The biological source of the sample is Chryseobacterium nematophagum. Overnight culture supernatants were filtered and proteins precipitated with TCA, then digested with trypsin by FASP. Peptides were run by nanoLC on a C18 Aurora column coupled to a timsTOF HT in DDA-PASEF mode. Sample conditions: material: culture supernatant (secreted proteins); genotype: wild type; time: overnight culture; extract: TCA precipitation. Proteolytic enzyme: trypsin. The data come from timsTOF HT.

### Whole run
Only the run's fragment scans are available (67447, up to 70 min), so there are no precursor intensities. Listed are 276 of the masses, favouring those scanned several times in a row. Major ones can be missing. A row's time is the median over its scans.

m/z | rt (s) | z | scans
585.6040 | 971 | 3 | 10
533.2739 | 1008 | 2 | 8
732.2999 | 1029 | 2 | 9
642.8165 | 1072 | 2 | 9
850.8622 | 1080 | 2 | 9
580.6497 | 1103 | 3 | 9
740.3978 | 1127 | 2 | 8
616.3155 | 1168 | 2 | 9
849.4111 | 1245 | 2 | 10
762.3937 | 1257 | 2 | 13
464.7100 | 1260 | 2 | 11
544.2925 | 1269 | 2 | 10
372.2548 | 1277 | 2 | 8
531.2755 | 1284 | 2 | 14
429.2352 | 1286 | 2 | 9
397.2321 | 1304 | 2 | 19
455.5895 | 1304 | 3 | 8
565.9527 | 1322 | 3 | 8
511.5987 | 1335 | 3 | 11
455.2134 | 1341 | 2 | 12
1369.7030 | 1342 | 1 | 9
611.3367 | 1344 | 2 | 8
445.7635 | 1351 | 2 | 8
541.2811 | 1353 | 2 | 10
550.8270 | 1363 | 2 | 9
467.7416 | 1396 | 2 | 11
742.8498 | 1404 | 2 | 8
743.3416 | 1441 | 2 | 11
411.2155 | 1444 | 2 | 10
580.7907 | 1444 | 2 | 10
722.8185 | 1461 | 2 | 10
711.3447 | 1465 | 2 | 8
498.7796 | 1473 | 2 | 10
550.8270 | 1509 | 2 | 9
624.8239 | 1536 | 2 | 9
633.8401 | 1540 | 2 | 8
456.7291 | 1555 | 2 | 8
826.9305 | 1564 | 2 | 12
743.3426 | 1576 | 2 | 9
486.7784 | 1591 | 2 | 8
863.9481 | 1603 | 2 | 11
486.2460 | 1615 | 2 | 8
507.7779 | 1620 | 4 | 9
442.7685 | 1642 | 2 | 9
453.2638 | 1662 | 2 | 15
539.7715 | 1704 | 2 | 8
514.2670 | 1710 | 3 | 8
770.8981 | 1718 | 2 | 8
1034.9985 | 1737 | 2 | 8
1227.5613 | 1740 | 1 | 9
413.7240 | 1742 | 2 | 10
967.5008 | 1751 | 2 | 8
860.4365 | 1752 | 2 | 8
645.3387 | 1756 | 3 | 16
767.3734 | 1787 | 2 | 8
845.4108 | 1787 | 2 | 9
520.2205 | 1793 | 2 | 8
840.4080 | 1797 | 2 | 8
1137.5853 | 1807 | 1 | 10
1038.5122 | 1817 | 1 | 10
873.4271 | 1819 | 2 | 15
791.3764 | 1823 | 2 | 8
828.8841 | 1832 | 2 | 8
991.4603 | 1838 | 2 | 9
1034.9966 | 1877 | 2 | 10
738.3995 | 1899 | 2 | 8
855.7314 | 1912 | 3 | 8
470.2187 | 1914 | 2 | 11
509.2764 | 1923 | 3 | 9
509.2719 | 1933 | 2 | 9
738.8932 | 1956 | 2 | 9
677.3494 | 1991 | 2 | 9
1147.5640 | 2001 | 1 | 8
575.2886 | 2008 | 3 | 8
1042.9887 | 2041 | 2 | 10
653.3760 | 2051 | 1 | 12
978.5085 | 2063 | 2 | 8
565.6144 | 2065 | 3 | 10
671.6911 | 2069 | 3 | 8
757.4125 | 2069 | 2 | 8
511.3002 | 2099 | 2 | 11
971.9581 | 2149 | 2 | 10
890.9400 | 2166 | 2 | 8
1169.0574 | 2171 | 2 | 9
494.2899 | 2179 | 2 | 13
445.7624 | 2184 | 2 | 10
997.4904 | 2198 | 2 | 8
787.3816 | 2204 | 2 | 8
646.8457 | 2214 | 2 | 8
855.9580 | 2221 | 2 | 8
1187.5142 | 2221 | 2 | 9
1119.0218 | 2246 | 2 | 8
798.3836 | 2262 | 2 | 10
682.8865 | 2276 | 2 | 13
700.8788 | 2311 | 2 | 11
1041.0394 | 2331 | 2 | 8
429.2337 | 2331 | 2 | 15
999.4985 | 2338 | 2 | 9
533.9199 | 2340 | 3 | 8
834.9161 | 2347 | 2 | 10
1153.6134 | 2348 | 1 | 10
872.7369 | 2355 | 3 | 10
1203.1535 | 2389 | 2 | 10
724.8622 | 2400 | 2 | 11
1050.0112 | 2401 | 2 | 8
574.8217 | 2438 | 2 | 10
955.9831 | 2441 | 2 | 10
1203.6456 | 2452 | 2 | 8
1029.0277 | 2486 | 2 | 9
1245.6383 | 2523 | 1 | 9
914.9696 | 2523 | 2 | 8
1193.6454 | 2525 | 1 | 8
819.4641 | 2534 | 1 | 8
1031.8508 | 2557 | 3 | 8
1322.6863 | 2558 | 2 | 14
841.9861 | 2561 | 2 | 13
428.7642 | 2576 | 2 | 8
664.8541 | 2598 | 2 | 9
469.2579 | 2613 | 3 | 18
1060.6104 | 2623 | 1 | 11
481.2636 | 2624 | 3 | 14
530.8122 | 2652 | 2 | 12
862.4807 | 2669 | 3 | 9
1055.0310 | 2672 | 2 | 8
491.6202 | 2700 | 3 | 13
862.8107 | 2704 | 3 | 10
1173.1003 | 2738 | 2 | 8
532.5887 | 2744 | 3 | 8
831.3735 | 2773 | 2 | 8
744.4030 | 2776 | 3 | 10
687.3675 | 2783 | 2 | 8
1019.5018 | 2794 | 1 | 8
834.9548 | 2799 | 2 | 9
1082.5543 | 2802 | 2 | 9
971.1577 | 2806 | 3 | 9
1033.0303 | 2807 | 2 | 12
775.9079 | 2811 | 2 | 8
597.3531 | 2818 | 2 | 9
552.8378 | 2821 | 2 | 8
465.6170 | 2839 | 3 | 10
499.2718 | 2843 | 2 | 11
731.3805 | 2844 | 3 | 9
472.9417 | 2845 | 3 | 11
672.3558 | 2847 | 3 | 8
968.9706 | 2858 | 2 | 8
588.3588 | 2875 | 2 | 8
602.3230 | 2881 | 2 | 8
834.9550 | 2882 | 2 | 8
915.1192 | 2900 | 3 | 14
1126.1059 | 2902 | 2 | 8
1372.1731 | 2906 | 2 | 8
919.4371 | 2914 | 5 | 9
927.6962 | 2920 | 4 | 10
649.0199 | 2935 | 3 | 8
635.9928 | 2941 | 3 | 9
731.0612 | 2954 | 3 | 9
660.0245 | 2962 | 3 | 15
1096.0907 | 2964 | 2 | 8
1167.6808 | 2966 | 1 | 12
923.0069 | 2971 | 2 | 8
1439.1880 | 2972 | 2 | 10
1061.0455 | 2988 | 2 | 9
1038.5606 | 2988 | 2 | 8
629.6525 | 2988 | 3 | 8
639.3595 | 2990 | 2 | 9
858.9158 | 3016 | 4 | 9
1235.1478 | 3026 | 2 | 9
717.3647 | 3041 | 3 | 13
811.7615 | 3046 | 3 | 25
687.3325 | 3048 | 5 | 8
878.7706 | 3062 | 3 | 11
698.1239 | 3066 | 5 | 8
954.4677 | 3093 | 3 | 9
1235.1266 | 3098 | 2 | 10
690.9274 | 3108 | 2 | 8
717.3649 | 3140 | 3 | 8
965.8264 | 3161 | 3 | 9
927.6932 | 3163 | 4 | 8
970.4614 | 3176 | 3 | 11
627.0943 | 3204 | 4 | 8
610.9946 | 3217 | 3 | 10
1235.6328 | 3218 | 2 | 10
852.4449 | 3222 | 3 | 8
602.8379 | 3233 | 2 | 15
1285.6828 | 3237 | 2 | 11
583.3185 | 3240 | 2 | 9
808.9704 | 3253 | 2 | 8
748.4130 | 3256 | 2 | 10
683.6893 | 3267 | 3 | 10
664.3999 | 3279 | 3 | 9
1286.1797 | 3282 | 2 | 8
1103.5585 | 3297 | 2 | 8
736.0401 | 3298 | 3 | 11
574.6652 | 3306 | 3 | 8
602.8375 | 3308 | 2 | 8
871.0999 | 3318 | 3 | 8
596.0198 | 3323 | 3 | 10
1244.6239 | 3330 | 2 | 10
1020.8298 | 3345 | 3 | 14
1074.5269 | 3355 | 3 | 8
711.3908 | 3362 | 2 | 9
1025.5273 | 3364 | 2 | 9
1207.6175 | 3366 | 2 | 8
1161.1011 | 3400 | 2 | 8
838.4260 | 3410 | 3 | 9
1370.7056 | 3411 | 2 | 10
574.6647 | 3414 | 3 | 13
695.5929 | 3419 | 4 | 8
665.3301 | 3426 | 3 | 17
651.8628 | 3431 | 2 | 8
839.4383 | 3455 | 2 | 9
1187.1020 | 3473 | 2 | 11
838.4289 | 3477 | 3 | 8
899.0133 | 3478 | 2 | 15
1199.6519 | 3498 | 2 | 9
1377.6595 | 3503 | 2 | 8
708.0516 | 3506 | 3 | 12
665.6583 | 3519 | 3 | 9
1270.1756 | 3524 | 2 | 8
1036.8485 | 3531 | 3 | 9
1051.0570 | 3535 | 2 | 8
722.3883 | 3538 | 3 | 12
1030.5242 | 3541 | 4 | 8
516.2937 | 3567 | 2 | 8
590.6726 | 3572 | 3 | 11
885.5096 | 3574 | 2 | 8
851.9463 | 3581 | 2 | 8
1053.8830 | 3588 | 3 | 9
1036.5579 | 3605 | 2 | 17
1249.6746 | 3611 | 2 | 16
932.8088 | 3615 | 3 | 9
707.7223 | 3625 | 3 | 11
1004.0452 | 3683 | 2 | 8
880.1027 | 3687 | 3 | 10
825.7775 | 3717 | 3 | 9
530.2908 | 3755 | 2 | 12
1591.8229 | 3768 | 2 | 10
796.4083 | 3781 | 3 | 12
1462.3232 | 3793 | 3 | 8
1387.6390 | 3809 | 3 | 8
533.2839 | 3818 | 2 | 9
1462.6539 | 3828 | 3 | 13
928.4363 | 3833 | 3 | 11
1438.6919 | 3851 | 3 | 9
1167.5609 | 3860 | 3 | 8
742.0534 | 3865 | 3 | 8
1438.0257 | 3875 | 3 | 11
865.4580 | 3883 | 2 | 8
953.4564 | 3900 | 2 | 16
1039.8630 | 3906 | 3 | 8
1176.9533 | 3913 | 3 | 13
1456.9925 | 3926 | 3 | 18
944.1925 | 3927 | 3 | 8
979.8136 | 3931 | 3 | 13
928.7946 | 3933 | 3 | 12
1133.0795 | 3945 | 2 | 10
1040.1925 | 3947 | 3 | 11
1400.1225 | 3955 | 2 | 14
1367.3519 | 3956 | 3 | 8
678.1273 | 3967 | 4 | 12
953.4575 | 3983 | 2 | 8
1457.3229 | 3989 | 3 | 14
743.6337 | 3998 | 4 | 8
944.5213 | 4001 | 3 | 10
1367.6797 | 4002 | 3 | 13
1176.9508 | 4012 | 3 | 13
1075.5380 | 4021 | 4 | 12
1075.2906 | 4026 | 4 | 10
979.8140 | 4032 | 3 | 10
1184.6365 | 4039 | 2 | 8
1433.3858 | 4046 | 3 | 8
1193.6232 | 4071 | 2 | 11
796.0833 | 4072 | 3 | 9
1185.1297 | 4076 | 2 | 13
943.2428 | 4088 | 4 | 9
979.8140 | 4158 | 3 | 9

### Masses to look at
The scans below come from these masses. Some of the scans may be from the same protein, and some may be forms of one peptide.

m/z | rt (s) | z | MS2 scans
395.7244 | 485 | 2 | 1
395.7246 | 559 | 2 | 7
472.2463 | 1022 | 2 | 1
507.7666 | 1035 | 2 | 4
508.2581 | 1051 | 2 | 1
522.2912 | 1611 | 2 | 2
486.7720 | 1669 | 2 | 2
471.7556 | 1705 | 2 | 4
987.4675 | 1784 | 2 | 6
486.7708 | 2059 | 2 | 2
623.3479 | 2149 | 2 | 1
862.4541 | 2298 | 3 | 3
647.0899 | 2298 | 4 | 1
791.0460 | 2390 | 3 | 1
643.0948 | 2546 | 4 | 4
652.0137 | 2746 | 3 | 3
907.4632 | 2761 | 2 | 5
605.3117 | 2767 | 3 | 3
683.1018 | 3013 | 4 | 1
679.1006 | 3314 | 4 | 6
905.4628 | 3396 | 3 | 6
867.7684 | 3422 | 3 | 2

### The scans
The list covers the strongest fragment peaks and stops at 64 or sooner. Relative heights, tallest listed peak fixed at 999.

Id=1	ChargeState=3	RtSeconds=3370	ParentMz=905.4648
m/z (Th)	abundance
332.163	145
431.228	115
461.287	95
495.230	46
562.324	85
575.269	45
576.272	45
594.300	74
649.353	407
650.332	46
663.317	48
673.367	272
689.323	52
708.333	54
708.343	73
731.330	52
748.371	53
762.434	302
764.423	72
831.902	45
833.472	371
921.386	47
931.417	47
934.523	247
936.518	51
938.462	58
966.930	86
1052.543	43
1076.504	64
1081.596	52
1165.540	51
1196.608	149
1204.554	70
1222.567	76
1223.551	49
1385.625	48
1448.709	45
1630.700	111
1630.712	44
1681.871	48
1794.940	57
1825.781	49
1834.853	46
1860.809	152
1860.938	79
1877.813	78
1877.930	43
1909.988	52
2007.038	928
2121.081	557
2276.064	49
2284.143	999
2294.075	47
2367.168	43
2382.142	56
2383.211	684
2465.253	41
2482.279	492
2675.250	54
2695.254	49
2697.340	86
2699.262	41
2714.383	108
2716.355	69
Suggested sequence: TMVVYNPDITNYIVRFDPN[Deamidated]WKK (confidence 90%)
Source protein: T9SS C-terminal target domain-containing protein (D1632_04700, A0A3M7LCL1)
Fragment assignments:
332.163,b3
431.228,b4
461.287,y3
594.300,b5
673.367,y5
708.343,b6
1681.871,y13
1794.940,y14
1909.988,y15
2007.038,y16
2121.081,y17
2284.143,y18
2383.211,y19
2465.253,y20-NH3
2482.279,y20
2714.383,prec

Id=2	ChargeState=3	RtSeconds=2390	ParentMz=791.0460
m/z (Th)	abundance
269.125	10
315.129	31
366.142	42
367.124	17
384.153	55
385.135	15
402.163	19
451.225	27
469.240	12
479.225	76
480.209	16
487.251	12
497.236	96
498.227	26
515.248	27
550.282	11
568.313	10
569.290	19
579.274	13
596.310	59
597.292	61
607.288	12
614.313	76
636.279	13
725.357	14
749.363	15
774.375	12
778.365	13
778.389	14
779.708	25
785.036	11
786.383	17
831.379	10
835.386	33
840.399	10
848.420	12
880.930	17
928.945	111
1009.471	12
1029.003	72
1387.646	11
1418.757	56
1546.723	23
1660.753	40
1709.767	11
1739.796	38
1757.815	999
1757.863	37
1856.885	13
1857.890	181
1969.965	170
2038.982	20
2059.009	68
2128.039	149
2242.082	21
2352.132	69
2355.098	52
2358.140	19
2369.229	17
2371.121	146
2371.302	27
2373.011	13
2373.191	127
Suggested sequence: ENASLVPN[Deamidated]GTHQLSSGTGFYYK (confidence 60%); alternatively ENASLVPNGTHQ[Deamidated]LSSGTGFYYK (confidence 35%)
Source protein: T9SS C-terminal target domain-containing protein (D1632_04700, A0A3M7LCL1)
Fragment assignments, assuming the first:
315.129,b3
384.153,b4-H2O
385.135,b4-NH3
402.163,b4
487.251,a5
497.236,b5-H2O
498.227,b5-NH3
515.248,b5
596.310,b6-H2O
597.292,b6-NH3
614.313,b6
636.279,int PN[Deamidated]GTHQ
725.357,b14++
778.389,y6
785.036,prec-H2O+++
928.945,y17++
1009.471,y9
1029.003,y19++
1660.753,y15
1739.796,y16-H2O
1757.815,y16
1856.885,y17
1969.965,y18
2038.982,y19-H2O
2128.039,y20
2242.082,y21
2371.121,prec

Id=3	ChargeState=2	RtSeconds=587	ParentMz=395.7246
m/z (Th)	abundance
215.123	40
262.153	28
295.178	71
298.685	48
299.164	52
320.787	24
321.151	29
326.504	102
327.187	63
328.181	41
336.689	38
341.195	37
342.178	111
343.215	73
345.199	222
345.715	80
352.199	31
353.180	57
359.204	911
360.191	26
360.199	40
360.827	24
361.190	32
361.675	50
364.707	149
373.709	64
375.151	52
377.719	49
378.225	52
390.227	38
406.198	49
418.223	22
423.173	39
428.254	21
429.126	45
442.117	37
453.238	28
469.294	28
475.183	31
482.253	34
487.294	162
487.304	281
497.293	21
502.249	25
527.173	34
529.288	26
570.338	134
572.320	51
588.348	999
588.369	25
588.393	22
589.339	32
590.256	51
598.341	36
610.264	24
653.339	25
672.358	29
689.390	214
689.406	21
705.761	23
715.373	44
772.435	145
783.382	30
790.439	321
Suggested sequence: TTTKPSR (confidence 99%)
Source protein: T9SS C-terminal target domain-containing protein (D1632_04700, A0A3M7LCL1)
Fragment assignments:
262.153,y2
336.689,y6-NH3++
341.195,y3-H2O
342.178,y3-NH3
345.199,y6++
359.204,y3
469.294,y4-H2O
487.294,y4
529.288,b5
570.338,y5-H2O
588.348,y5
672.358,y6-NH3
689.390,y6
790.439,prec

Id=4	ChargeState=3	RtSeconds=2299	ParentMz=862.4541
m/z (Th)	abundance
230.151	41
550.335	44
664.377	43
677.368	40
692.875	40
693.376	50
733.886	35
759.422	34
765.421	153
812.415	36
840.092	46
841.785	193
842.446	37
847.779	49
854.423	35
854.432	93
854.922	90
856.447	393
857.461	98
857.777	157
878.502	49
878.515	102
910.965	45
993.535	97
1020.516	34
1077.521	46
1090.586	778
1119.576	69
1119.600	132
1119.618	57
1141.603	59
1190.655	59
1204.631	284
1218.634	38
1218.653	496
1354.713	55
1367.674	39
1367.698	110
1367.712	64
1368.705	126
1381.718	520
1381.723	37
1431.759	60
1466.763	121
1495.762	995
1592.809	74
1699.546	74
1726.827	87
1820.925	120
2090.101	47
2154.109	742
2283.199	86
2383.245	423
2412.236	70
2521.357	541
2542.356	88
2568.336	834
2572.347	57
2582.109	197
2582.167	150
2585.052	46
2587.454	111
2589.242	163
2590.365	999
Suggested sequence: TTTKPSRTM[Oxidation]VVYNPDITNYIVR (confidence 99%)
Source protein: T9SS C-terminal target domain-containing protein (D1632_04700, A0A3M7LCL1)
Fragment assignments:
230.151,int TK
550.335,y4
664.377,y5
733.886,y12++
765.421,y6
854.423,b15++
856.447,prec-H2O+++
878.515,y7
910.965,b16++
993.535,y8
1020.516,b9
1090.586,y9
1119.576,b10
1141.603,y19++
1190.655,a11
1204.631,y10
1218.653,b11
1367.698,y11
1368.705,y11 13C
1381.718,b12
1431.759,b13-CH4SO
1466.763,y12
1495.762,b13
1592.809,b14
1820.925,b16
2090.101,y18-CH4SO
2154.109,y18
2383.245,y20

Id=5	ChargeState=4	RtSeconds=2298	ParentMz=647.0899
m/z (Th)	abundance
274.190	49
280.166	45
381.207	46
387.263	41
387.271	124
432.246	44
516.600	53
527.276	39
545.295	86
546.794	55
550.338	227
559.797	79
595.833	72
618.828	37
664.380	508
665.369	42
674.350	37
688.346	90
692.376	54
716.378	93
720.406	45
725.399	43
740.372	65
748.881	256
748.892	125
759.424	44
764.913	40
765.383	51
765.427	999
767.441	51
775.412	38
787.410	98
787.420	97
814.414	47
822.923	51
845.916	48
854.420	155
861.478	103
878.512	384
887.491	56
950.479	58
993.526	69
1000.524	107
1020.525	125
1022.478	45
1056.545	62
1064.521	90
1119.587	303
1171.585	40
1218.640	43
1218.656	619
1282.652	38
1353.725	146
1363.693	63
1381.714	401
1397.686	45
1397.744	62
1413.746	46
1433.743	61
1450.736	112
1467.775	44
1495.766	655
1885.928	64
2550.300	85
The same neutral mass as scan 4, in a different charge state and at about the same time. Recurring here: scan 4's b12, b13, b15++, y4, y5, y6, y7 and y8.
Suggested sequence: TTTKPSRTM[Oxidation]VVYNPDITNYIVR (confidence 99%)
Source protein: T9SS C-terminal target domain-containing protein (D1632_04700, A0A3M7LCL1)
Fragment assignments:
274.190,y2
387.271,y3
432.246,b4
550.338,y4
664.380,y5
688.346,int PSRTM[Oxidation]V
765.427,y6
845.916,b15-NH3++
854.420,b15++
861.478,y7-NH3
878.512,y7
993.526,y8
1020.525,b9
1119.587,b10
1218.656,b11
1353.725,a12
1363.693,b12-H2O
1381.714,b12
1467.775,a13
1495.766,b13

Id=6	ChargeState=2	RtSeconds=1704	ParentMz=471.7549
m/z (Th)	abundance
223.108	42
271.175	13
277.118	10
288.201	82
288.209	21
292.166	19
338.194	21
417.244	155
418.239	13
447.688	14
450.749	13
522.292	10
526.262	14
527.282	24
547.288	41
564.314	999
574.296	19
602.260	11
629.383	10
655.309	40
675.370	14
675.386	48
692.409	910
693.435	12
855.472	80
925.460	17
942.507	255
Suggested sequence: SYKFEIR (confidence 99%)
Source protein: T9SS C-terminal target domain-containing protein (D1632_04700, A0A3M7LCL1)
Fragment assignments:
223.108,a2
271.175,y2-NH3
277.118,int FE
288.201,y2
292.166,int YK
338.194,y5-NH3++
417.244,y3
526.262,b4
547.288,y4-NH3
564.314,y4
655.309,b5
675.386,y5-NH3
692.409,y5
855.472,y6
942.507,prec

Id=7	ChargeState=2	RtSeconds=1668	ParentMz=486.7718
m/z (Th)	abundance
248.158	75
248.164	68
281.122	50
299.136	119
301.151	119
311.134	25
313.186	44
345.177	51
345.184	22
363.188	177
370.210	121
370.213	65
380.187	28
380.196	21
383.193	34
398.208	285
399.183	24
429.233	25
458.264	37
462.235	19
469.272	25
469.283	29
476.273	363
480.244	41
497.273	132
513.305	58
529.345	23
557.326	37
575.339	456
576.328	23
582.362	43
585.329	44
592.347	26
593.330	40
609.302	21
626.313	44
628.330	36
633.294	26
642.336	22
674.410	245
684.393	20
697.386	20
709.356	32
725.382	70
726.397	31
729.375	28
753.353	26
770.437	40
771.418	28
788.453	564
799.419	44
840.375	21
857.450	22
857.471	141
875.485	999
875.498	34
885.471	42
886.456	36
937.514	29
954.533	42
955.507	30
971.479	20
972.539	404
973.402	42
Suggested sequence: PSNVVLDTK (confidence 99%)
Source protein: T9SS C-terminal target domain-containing protein (D1632_04700, A0A3M7LCL1)
Fragment assignments:
248.158,y2
281.122,b3-H2O
299.136,b3
301.151,int SNV
313.186,int NVV
345.177,y3-H2O
363.188,y3
370.210,a4
380.196,b4-H2O
398.208,b4
429.233,int VLDT
458.264,y4-H2O
476.273,y4
480.244,b5-NH3
497.273,b5
557.326,y5-H2O
575.339,y5
592.347,b6-H2O
593.330,b6-NH3
674.410,y6
697.386,a7
725.382,b7
770.437,y7-H2O
788.453,y7
857.471,y8-H2O
875.485,y8
972.539,prec

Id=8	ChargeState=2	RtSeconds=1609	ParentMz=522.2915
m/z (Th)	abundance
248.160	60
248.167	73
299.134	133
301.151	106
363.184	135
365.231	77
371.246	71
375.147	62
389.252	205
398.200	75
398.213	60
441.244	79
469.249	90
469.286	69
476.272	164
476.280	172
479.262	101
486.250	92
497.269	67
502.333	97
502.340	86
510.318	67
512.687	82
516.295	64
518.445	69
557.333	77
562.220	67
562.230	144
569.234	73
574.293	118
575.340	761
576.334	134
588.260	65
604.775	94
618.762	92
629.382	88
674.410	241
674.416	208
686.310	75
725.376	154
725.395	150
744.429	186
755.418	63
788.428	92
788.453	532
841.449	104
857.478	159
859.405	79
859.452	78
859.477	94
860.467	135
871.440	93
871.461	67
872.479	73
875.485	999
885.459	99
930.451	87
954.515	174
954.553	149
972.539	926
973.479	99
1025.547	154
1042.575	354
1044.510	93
Compared with scan 7, the neutral mass is about 71.04 Da heavier. The peaks in common include scan 7's y2, y3, y4, y5, y6, y7 and y8.
Suggested sequence: APSNVVLDTK (confidence 99%)
Source protein: T9SS C-terminal target domain-containing protein (D1632_04700, A0A3M7LCL1)
Fragment assignments:
248.160,y2
299.134,int PSN
301.151,int SNV
363.184,y3
476.272,y4
497.269,int PSNVV
557.333,y5-H2O
575.340,y5
674.410,y6
788.453,y7
857.478,y8-H2O
875.485,y8
972.539,y9

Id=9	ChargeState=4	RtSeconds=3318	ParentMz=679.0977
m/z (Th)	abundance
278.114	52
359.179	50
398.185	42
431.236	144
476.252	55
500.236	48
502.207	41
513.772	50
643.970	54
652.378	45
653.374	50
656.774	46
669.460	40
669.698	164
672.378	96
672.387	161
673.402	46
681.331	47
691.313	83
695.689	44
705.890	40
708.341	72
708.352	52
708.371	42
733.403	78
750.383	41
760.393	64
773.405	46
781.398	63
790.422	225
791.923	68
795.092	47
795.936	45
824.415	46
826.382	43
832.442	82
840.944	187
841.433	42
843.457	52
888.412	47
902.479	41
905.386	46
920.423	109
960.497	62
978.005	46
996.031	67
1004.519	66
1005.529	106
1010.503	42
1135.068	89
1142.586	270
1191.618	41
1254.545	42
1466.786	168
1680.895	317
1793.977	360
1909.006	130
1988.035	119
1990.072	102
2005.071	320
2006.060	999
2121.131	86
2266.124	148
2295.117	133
Against scan 1, the neutral mass is about 1.01 Da lighter. Recurring here: scan 1's b4 and b6. Shifted by that mass: that scan's y13 to 1680.895, y15 to 1909.006, y16 to 2006.060.
Suggested sequence: TMVVYNPDITNYIVRFDPNWKK (confidence 90%)
Source protein: T9SS C-terminal target domain-containing protein (D1632_04700, A0A3M7LCL1)
Fragment assignments:
278.114,int YN
398.185,int PNW
431.236,b4
476.252,int VVYN
672.387,y5
691.313,b6-NH3
708.341,b6
733.403,y11++
790.422,y12++
832.442,y13-NH3++
840.944,y13++
920.423,b8
1191.618,y19++
1680.895,y13
1793.977,y14
1909.006,y15
1988.035,y16-H2O
2006.060,y16
2266.124,y18-NH3

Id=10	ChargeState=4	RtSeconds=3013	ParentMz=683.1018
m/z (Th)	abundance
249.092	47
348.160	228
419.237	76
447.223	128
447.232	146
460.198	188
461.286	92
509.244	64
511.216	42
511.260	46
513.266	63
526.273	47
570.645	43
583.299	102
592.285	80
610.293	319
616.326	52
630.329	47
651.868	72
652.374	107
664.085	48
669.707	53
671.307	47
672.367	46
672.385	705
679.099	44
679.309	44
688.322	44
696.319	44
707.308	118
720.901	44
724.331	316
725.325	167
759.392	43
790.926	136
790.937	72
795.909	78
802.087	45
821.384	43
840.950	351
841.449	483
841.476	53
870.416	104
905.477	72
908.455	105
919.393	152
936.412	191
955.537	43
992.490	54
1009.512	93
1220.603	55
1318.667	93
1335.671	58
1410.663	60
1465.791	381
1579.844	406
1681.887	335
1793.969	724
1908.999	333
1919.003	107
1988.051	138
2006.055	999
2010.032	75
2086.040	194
Compared with scan 9, this peptide measures about 16.02 Da heavier. Recurring here: that scan's y5, y13++, y14, y15 and y16.
Suggested sequence: TM[Oxidation]VVYNPDITNYIVRFDPNWKK (confidence 99%)
Source protein: T9SS C-terminal target domain-containing protein (D1632_04700, A0A3M7LCL1)
Fragment assignments:
249.092,b2
348.160,b3
447.223,b4
461.286,y3
509.244,int M[Oxidation]VVY
592.285,b5-H2O
610.293,b5
651.868,y10++
652.374,y10++ 13C
672.385,y5
707.308,b6-NH3
724.331,b6
821.384,b7
840.950,y13++
841.449,y13++ 13C
919.393,b8-NH3
936.412,b8
1465.791,y11
1579.844,y12
1793.969,y14
1908.999,y15
1988.051,y16-H2O
2006.055,y16

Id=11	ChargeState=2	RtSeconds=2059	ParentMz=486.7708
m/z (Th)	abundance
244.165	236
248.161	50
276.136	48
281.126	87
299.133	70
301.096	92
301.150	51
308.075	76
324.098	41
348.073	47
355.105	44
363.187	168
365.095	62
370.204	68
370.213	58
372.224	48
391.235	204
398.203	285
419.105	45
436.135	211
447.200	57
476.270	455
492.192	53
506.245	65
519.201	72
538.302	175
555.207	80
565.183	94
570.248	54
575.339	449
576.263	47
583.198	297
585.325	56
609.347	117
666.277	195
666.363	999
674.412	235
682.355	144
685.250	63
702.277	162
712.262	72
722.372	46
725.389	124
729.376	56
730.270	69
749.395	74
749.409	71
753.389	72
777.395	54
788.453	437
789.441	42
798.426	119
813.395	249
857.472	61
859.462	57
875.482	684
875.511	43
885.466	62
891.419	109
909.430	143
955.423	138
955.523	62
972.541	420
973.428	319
The same precursor as scan 7, but 7 min later. Recurring here: scan 7's b7, y2, y3, y4, y5, y6, y7 and y8.
Suggested sequence: PSNVVLDTK (confidence 99%)
Source protein: T9SS C-terminal target domain-containing protein (D1632_04700, A0A3M7LCL1)
Fragment assignments:
248.161,y2
281.126,b3-H2O
299.133,b3
301.150,int SNV
363.187,y3
398.203,b4
476.270,y4
575.339,y5
674.412,y6
725.389,b7
788.453,y7
857.472,y8-H2O
875.482,y8
972.541,prec

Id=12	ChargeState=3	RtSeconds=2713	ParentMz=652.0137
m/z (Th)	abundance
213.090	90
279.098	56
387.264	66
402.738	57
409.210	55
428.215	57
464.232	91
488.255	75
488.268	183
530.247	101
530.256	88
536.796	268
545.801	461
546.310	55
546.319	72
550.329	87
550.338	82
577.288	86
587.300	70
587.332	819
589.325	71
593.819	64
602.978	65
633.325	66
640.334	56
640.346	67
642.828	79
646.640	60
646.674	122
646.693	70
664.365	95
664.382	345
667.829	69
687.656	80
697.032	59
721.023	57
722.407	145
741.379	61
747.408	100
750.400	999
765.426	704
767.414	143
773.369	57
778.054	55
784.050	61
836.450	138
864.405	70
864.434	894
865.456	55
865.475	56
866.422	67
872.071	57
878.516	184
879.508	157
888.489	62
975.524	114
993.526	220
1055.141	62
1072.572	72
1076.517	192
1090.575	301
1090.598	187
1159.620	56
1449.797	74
Against scan 5, this peptide measures about 631.31 Da lighter. Recurring here: scan 5's y3, y4, y5, y6, y7 and y8. Moved by the same mass: that scan's b10 to 488.268 (b4 here), b11 to 587.332 (b5 here), b12 to 750.400 (b6 here).
Suggested sequence: RTMVVYNPDITNYIVR (confidence 99%)
Source protein: T9SS C-terminal target domain-containing protein (D1632_04700, A0A3M7LCL1)
Fragment assignments:
213.090,int PD
387.264,y3
488.268,b4
530.247,b9-NH3++
536.796,y9-H2O++
545.801,y9++
550.338,y4
587.332,b5
593.819,y10-H2O++
664.382,y5
722.407,a6
747.408,y6-H2O
750.400,b6
765.426,y6
836.450,a7
864.434,b7
878.516,y7
975.524,y8-H2O
993.526,y8
1072.572,y9-H2O
1076.517,b9
1090.598,y9

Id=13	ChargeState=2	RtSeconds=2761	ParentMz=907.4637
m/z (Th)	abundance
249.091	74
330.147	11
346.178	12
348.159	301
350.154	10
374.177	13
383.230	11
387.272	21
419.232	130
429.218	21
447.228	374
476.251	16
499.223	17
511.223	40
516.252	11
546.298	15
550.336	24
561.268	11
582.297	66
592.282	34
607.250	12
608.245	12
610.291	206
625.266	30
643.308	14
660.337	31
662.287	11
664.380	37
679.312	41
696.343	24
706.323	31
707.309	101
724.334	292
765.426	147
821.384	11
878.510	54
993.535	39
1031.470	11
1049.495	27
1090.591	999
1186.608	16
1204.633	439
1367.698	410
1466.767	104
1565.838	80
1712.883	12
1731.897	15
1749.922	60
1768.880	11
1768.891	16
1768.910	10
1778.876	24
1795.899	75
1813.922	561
Compared with scan 5, the neutral mass is about 771.42 Da lighter. Recurring here: scan 5's y3, y4, y5, y6, y7 and y8. Moved by the same mass: that scan's b10 to 348.159 (b3 here), b11 to 447.228 (b4 here), b12 to 610.291 (b5 here), b13 to 724.334 (b6 here).
Suggested sequence: TM[Oxidation]VVYNPDITNYIVR (confidence 99%)
Source protein: T9SS C-terminal target domain-containing protein (D1632_04700, A0A3M7LCL1)
Fragment assignments:
249.091,b2
330.147,b3-H2O
346.178,int M[Oxidation]VV
348.159,b3
383.230,b4-CH4SO
387.272,y3
419.232,a4
429.218,b4-H2O
447.228,b4
476.251,int VVYN
550.336,y4
582.297,a5
592.282,b5-H2O
610.291,b5
660.337,b6-CH4SO
664.380,y5
696.343,a6
706.323,b6-H2O
707.309,b6-NH3
724.334,b6
765.426,y6
821.384,b7
878.510,y7
993.535,y8
1049.495,b9
1090.591,y9
1204.633,y10
1367.698,y11
1466.767,y12
1565.838,y13
1712.883,y14
1813.922,prec

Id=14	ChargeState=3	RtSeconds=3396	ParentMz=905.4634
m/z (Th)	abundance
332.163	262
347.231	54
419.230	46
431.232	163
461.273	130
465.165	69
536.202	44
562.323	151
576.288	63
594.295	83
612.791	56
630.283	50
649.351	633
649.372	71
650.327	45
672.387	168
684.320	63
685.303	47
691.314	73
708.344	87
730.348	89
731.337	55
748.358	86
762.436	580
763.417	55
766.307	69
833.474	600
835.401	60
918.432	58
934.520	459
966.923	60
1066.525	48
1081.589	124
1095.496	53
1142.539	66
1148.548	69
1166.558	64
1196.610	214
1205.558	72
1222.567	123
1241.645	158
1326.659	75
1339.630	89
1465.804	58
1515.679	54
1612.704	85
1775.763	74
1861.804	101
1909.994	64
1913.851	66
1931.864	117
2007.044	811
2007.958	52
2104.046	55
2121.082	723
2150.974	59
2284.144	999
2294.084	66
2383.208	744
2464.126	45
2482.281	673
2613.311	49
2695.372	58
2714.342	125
Same precursor as scan 1 and at about the same time. A modification may sit on another residue here, which would move the fragments between the two sites. The peaks in common include that scan's b5, b6, y15, y16, y17, y18, y19 and y20.
Suggested sequence: TMVVYNPDITN[Deamidated]YIVRFDPNWKK (confidence 80%)
Source protein: T9SS C-terminal target domain-containing protein (D1632_04700, A0A3M7LCL1), if the peptide is right
Fragment assignments:
332.163,b3
431.232,b4
576.288,b5-H2O
594.295,b5
672.387,y5
691.314,b6-NH3
708.344,b6
1241.645,y20++
1465.804,y11
1909.994,y15
2007.044,y16
2104.046,y17-NH3
2121.082,y17
2284.144,y18
2383.208,y19
2482.281,y20
2613.311,y21

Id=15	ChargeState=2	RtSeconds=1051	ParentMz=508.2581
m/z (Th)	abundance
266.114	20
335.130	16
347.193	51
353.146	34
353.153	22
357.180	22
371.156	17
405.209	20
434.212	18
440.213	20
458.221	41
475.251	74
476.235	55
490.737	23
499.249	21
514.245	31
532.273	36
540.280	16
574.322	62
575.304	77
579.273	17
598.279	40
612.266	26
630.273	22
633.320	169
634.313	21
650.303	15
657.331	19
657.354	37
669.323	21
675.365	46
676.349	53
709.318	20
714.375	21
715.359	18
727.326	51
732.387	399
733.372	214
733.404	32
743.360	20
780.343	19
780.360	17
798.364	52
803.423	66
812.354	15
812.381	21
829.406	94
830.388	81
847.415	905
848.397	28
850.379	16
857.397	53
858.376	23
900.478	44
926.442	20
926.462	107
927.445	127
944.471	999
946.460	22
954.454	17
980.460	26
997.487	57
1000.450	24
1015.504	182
Suggested sequence: APN[Deamidated]GTVQEAK (confidence 50%); alternatively APNGTVQ[Deamidated]EAK (confidence 45%)
Source protein: T9SS C-terminal target domain-containing protein (D1632_04700, A0A3M7LCL1)
Fragment assignments, assuming the first:
266.114,b3-H2O
347.193,y3
371.156,int PN[Deamidated]GT
458.221,y4-NH3
475.251,y4
499.249,prec-H2O++
574.322,y5
598.279,int PN[Deamidated]GTVQ
657.354,y6-H2O
669.323,b7
675.365,y6
714.375,y7-H2O
715.359,y7-NH3
732.387,y7
780.360,b8-H2O
798.364,b8
829.406,y8-H2O
830.388,y8-NH3
847.415,y8
926.462,y9-H2O
927.445,y9-NH3
944.471,y9
1015.504,prec

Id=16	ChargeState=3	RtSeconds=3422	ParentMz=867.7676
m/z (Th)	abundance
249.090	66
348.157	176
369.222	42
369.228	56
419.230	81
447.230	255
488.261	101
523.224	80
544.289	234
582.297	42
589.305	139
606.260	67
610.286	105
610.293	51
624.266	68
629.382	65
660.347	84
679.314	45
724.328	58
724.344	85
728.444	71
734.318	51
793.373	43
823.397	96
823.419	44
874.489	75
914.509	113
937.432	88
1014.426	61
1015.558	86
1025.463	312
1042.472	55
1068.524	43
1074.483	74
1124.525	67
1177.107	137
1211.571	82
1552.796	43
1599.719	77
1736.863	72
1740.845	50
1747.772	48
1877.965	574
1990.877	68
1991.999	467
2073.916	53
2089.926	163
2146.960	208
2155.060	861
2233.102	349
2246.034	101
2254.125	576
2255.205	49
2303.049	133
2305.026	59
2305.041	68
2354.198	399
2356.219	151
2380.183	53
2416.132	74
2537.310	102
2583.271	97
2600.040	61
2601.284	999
Against scan 10, the neutral mass is about 128.10 Da lighter. Recurring here: that scan's b2, b3, b4, b5 and b6. Moved by the same mass: that scan's y5 to 544.289 (y4 here), y16 to 1877.965 (y15 here).
Suggested sequence: TM[Oxidation]VVYNPDITNYIVRFDPNWK (confidence 90%)
Source protein: T9SS C-terminal target domain-containing protein (D1632_04700, A0A3M7LCL1)
Fragment assignments:
249.090,b2
348.157,b3
419.230,a4
447.230,b4
544.289,y4
582.297,a5
610.293,b5
660.347,y10-H2O++
724.328,b6
1177.107,y19++
1552.796,y12
1877.965,y15
1991.999,y16
2155.060,b18
2254.125,y18
2601.284,prec

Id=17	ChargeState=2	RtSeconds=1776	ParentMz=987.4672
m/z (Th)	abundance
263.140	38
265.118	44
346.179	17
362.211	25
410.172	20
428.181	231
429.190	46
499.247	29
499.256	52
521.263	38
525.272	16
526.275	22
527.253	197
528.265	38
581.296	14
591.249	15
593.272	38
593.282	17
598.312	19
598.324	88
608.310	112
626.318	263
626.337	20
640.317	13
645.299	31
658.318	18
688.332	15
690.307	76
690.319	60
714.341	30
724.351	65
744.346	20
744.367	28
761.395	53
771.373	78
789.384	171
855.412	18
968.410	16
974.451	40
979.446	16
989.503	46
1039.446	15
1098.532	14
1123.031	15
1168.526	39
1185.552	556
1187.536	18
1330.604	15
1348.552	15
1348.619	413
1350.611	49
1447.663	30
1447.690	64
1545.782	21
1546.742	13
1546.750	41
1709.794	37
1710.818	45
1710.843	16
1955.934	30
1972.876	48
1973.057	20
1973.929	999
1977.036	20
Suggested sequence: TYYVVYPNGTTGHSTN[Deamidated]AK (confidence 65%)
Source protein: T9SS C-terminal target domain-containing protein (D1632_04700, A0A3M7LCL1), if the peptide is right
Fragment assignments:
263.140,int YV
265.118,b2
362.211,int YVV
410.172,b3-H2O
428.181,b3
499.256,a4
521.263,y5
525.272,int YYVV
527.253,b4
593.282,y12++
598.324,a5
608.310,b5-H2O
626.318,b5
640.317,y6-H2O
658.318,y6
724.351,y14++
771.373,b6-H2O
789.384,b6
855.412,y16++
974.451,y10
1168.526,y12-NH3
1185.552,y12
1330.604,y13-H2O
1348.619,y13
1447.690,y14
1546.750,y15
1709.794,y16
1973.929,prec

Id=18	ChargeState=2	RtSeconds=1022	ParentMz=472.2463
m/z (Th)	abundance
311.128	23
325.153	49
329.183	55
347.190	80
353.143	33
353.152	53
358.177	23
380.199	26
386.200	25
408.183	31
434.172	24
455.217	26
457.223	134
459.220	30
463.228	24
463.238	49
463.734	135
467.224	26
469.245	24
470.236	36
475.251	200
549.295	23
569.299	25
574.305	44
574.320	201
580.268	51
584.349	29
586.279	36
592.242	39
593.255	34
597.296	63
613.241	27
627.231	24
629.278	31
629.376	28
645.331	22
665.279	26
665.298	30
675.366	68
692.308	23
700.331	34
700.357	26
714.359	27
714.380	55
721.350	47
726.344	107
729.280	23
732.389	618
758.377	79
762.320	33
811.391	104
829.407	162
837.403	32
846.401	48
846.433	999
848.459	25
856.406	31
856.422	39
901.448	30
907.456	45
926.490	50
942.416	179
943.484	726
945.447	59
Suggested sequence: PNGTVQEAK (confidence 99%)
Source protein: T9SS C-terminal target domain-containing protein (D1632_04700, A0A3M7LCL1)
Fragment assignments:
329.183,y3-H2O
347.190,y3
353.143,b4-NH3
386.200,int GTVQ
463.238,prec-H2O++
463.734,prec-NH3++
469.245,b5
475.251,y4
574.320,y5
580.268,b6-NH3
597.296,b6
675.366,y6
714.380,y7-H2O
726.344,b7
732.389,y7
829.407,y8-NH3
846.433,y8
943.484,prec

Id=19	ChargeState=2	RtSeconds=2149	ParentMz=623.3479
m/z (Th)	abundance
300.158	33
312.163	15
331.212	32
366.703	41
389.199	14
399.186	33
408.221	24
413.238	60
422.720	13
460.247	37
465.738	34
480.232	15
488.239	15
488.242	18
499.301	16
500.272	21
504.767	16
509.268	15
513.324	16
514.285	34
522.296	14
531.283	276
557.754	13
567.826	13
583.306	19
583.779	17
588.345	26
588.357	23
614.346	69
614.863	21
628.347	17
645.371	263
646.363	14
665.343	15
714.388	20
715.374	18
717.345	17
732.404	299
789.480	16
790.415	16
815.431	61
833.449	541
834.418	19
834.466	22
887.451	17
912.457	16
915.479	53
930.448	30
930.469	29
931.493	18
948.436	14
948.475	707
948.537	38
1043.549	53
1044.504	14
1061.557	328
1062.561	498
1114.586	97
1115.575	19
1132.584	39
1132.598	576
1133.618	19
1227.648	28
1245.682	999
Suggested sequence: IALDTSGKEVGR (confidence 99%)
Source protein: T9SS C-terminal target domain-containing protein (D1632_04700, A0A3M7LCL1)
Fragment assignments:
331.212,y3
366.703,y7++
408.221,y8-H2O++
413.238,b4
460.247,y4
465.738,y9-H2O++
514.285,b5
531.283,y10++
583.306,b6-H2O
588.345,y5
614.346,prec-H2O++
628.347,y6-NH3
645.371,y6
714.388,y7-H2O
715.374,y7-NH3
732.404,y7
815.431,y8-H2O
833.449,y8
915.479,b9
930.469,y9-H2O
948.475,y9
1043.549,y10-H2O
1061.557,y10
1114.586,y11-H2O
1115.575,y11-NH3
1132.598,y11
1245.682,prec

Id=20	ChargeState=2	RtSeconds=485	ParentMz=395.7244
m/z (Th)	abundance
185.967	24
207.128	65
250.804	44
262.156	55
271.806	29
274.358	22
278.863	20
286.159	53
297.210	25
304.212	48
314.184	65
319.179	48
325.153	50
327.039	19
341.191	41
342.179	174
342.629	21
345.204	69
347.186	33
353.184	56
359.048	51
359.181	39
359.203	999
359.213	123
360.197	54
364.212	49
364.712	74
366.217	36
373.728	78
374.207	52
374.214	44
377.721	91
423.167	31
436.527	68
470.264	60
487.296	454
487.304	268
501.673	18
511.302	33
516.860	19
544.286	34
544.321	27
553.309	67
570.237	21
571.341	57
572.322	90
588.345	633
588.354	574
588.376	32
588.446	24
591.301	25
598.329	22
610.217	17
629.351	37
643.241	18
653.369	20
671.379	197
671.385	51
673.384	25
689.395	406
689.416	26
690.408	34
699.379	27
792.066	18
Same precursor as scan 3, but 2 min earlier. The peaks in common include scan 3's y2, y3, y4, y5, y6 and y6++.
Suggested sequence: TTTKPSR (confidence 99%)
Source protein: T9SS C-terminal target domain-containing protein (D1632_04700, A0A3M7LCL1)
Fragment assignments:
262.156,y2
286.159,y5-NH3++
341.191,y3-H2O
342.179,y3-NH3
345.204,y6++
359.203,y3
470.264,y4-NH3
487.296,y4
588.345,y5
598.329,b6-H2O
671.385,y6-H2O
689.395,y6

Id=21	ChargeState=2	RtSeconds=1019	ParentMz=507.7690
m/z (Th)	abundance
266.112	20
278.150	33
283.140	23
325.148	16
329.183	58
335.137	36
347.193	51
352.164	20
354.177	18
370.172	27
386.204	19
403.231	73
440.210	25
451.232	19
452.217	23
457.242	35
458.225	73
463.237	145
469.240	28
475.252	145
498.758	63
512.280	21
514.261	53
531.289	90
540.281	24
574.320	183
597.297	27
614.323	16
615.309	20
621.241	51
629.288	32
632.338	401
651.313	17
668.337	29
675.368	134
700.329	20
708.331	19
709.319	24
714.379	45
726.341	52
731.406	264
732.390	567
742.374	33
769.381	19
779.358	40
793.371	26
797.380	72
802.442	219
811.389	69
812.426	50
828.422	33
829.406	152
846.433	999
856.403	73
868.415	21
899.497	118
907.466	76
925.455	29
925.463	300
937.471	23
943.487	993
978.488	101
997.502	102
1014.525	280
Compared with scan 18, this peptide measures about 71.05 Da heavier. The peaks in common include that scan's y3, y4, y5, y6, y7 and y8. Shifted by that mass: that scan's b5 to 540.281 (b6 here), b6 to 668.337 (b7 here), b7 to 797.380 (b8 here).
Suggested sequence: APNGTVQEAK (confidence 99%)
Source protein: T9SS C-terminal target domain-containing protein (D1632_04700, A0A3M7LCL1)
Fragment assignments:
266.112,b3-NH3
283.140,b3
329.183,y3-H2O
347.193,y3
370.172,int PNGT
386.204,int GTVQ
457.242,y4-H2O
458.225,y4-NH3
463.237,y9-H2O++
469.240,int PNGTV
475.252,y4
498.758,prec-H2O++
512.280,a6
540.281,b6
574.320,y5
597.297,int PNGTVQ
651.313,b7-NH3
668.337,b7
675.368,y6
714.379,y7-H2O
732.390,y7
769.381,a8
797.380,b8
828.422,y8-H2O
829.406,y8-NH3
846.433,y8
868.415,b9
943.487,y9
1014.525,prec
Likely also present: NPAVTQGQAK, 2+, precursor 507.28. Ions: y4 403.231, y5 531.289, y6 632.338, y7 731.406, y8 802.442, y9 899.497

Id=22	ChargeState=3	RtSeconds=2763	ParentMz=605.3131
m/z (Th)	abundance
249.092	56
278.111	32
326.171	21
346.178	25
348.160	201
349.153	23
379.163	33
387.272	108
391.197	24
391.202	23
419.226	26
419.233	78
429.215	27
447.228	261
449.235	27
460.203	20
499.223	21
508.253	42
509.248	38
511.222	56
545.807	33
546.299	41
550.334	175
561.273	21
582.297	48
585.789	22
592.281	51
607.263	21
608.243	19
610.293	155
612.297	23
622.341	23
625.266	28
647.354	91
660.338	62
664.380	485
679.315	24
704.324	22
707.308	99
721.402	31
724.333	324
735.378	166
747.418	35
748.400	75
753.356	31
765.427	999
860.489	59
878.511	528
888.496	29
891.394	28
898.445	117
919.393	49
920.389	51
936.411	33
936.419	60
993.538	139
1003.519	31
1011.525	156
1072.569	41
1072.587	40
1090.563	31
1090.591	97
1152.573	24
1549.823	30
The same neutral mass as scan 13, in a different charge state and at about the same time. Recurring here: that scan's b6, y3, y4, y5, y6, y7, y8 and y9.
Suggested sequence: TM[Oxidation]VVYNPDITNYIVR (confidence 99%)
Source protein: T9SS C-terminal target domain-containing protein (D1632_04700, A0A3M7LCL1)
Fragment assignments:
249.092,b2
326.171,int PDI
346.178,int M[Oxidation]VV
348.160,b3
379.163,int TNY
387.272,y3
391.197,int NYI
419.233,a4
429.215,b4-H2O
447.228,b4
550.334,y4
582.297,a5
592.281,b5-H2O
610.293,b5
647.354,y5-NH3
660.338,b6-CH4SO
664.380,y5
704.324,int PDITNY
707.308,b6-NH3
724.333,b6
747.418,y6-H2O
748.400,y6-NH3
765.427,y6
878.511,y7
919.393,b8-NH3
920.389,b8-NH3 13C
936.411,b8
993.538,y8
1072.587,y9-H2O
1090.591,y9

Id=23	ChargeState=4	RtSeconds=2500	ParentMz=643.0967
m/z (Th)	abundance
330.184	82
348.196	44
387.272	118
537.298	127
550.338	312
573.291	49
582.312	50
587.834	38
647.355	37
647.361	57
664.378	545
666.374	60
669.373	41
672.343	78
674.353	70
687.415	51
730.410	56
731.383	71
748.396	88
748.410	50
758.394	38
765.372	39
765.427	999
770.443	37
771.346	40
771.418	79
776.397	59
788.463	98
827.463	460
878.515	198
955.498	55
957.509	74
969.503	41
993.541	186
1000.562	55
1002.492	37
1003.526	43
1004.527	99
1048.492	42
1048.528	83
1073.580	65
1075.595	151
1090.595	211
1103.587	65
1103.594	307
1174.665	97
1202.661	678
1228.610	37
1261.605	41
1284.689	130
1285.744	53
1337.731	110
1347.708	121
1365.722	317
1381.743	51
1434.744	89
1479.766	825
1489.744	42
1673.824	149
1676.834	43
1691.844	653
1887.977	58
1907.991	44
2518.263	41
Against scan 5, this peptide measures about 15.97 Da lighter. Recurring here: that scan's y3, y4, y5, y6, y7 and y8. Moved by the same mass: that scan's b11 to 1202.661, b12 to 1365.722, b13 to 1479.766.
Suggested sequence: TTTKPSRTMVVYNPDITNYIVR (confidence 99%)
Source protein: T9SS C-terminal target domain-containing protein (D1632_04700, A0A3M7LCL1)
Fragment assignments:
330.184,int MVV
387.272,y3
550.338,y4
647.355,y5-NH3
664.378,y5
674.353,b12-H2O++
731.383,b13-H2O++
748.396,y6-NH3
765.427,y6
878.515,y7
993.541,y8
1004.527,b9
1073.580,y9-NH3
1075.595,a10
1090.595,y9
1103.587,b10
1174.665,a11
1202.661,b11
1337.731,a12
1347.708,b12-H2O
1365.722,b12
1479.766,b13
1673.824,b15-H2O
1691.844,b15
1887.977,b17-H2O

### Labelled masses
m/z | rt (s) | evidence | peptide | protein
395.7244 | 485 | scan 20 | TTTKPSR | T9SS C-terminal target domain-containing protein (A0A3M7LCL1)
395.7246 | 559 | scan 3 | TTTKPSR | T9SS C-terminal target domain-containing protein (A0A3M7LCL1)
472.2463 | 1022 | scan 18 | PNGTVQEAK | T9SS C-terminal target domain-containing protein (A0A3M7LCL1)
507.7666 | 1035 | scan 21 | APNGTVQEAK | T9SS C-terminal target domain-containing protein (A0A3M7LCL1)
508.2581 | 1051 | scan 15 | APN[Deamidated]GTVQEAK (site uncertain) | T9SS C-terminal target domain-containing protein (A0A3M7LCL1)
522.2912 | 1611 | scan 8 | APSNVVLDTK | T9SS C-terminal target domain-containing protein (A0A3M7LCL1)
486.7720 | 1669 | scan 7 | PSNVVLDTK | T9SS C-terminal target domain-containing protein (A0A3M7LCL1)
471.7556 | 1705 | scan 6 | SYKFEIR | T9SS C-terminal target domain-containing protein (A0A3M7LCL1)
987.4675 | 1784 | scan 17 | TYYVVYPNGTTGHSTN[Deamidated]AK (uncertain) | T9SS C-terminal target domain-containing protein (A0A3M7LCL1), if the peptide is right
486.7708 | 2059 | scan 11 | PSNVVLDTK | T9SS C-terminal target domain-containing protein (A0A3M7LCL1)
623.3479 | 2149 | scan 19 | IALDTSGKEVGR | T9SS C-terminal target domain-containing protein (A0A3M7LCL1)
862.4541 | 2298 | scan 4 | TTTKPSRTM[Oxidation]VVYNPDITNYIVR | T9SS C-terminal target domain-containing protein (A0A3M7LCL1)
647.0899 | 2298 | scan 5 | TTTKPSRTM[Oxidation]VVYNPDITNYIVR | T9SS C-terminal target domain-containing protein (A0A3M7LCL1)
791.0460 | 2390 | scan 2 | ENASLVPN[Deamidated]GTHQLSSGTGFYYK (site uncertain) | T9SS C-terminal target domain-containing protein (A0A3M7LCL1)
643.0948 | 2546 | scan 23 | TTTKPSRTMVVYNPDITNYIVR | T9SS C-terminal target domain-containing protein (A0A3M7LCL1)
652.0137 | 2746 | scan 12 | RTMVVYNPDITNYIVR | T9SS C-terminal target domain-containing protein (A0A3M7LCL1)
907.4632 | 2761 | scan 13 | TM[Oxidation]VVYNPDITNYIVR | T9SS C-terminal target domain-containing protein (A0A3M7LCL1)
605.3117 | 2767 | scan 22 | TM[Oxidation]VVYNPDITNYIVR | T9SS C-terminal target domain-containing protein (A0A3M7LCL1)
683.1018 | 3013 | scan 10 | TM[Oxidation]VVYNPDITNYIVRFDPNWKK | T9SS C-terminal target domain-containing protein (A0A3M7LCL1)
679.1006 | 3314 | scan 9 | TMVVYNPDITNYIVRFDPNWKK | T9SS C-terminal target domain-containing protein (A0A3M7LCL1)
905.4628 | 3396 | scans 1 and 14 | TMVVYNPDITNYIVRFDPN[Deamidated]WKK | T9SS C-terminal target domain-containing protein (A0A3M7LCL1)
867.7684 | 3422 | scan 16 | TM[Oxidation]VVYNPDITNYIVRFDPNWK | T9SS C-terminal target domain-containing protein (A0A3M7LCL1)

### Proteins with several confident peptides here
- Scans 1, 2, 3, 4, 5, 6, 7, 8, 9, 10, 11, 12, 13, 15, 16, 18, 19, 20, 21, 22 and 23: 13 peptides of T9SS C-terminal target domain-containing protein (D1632_04700, A0A3M7LCL1). These scans cover residues 416-427, 504-542 and 560-598 of its 653 residues. Scans 14 and 17 may belong here too.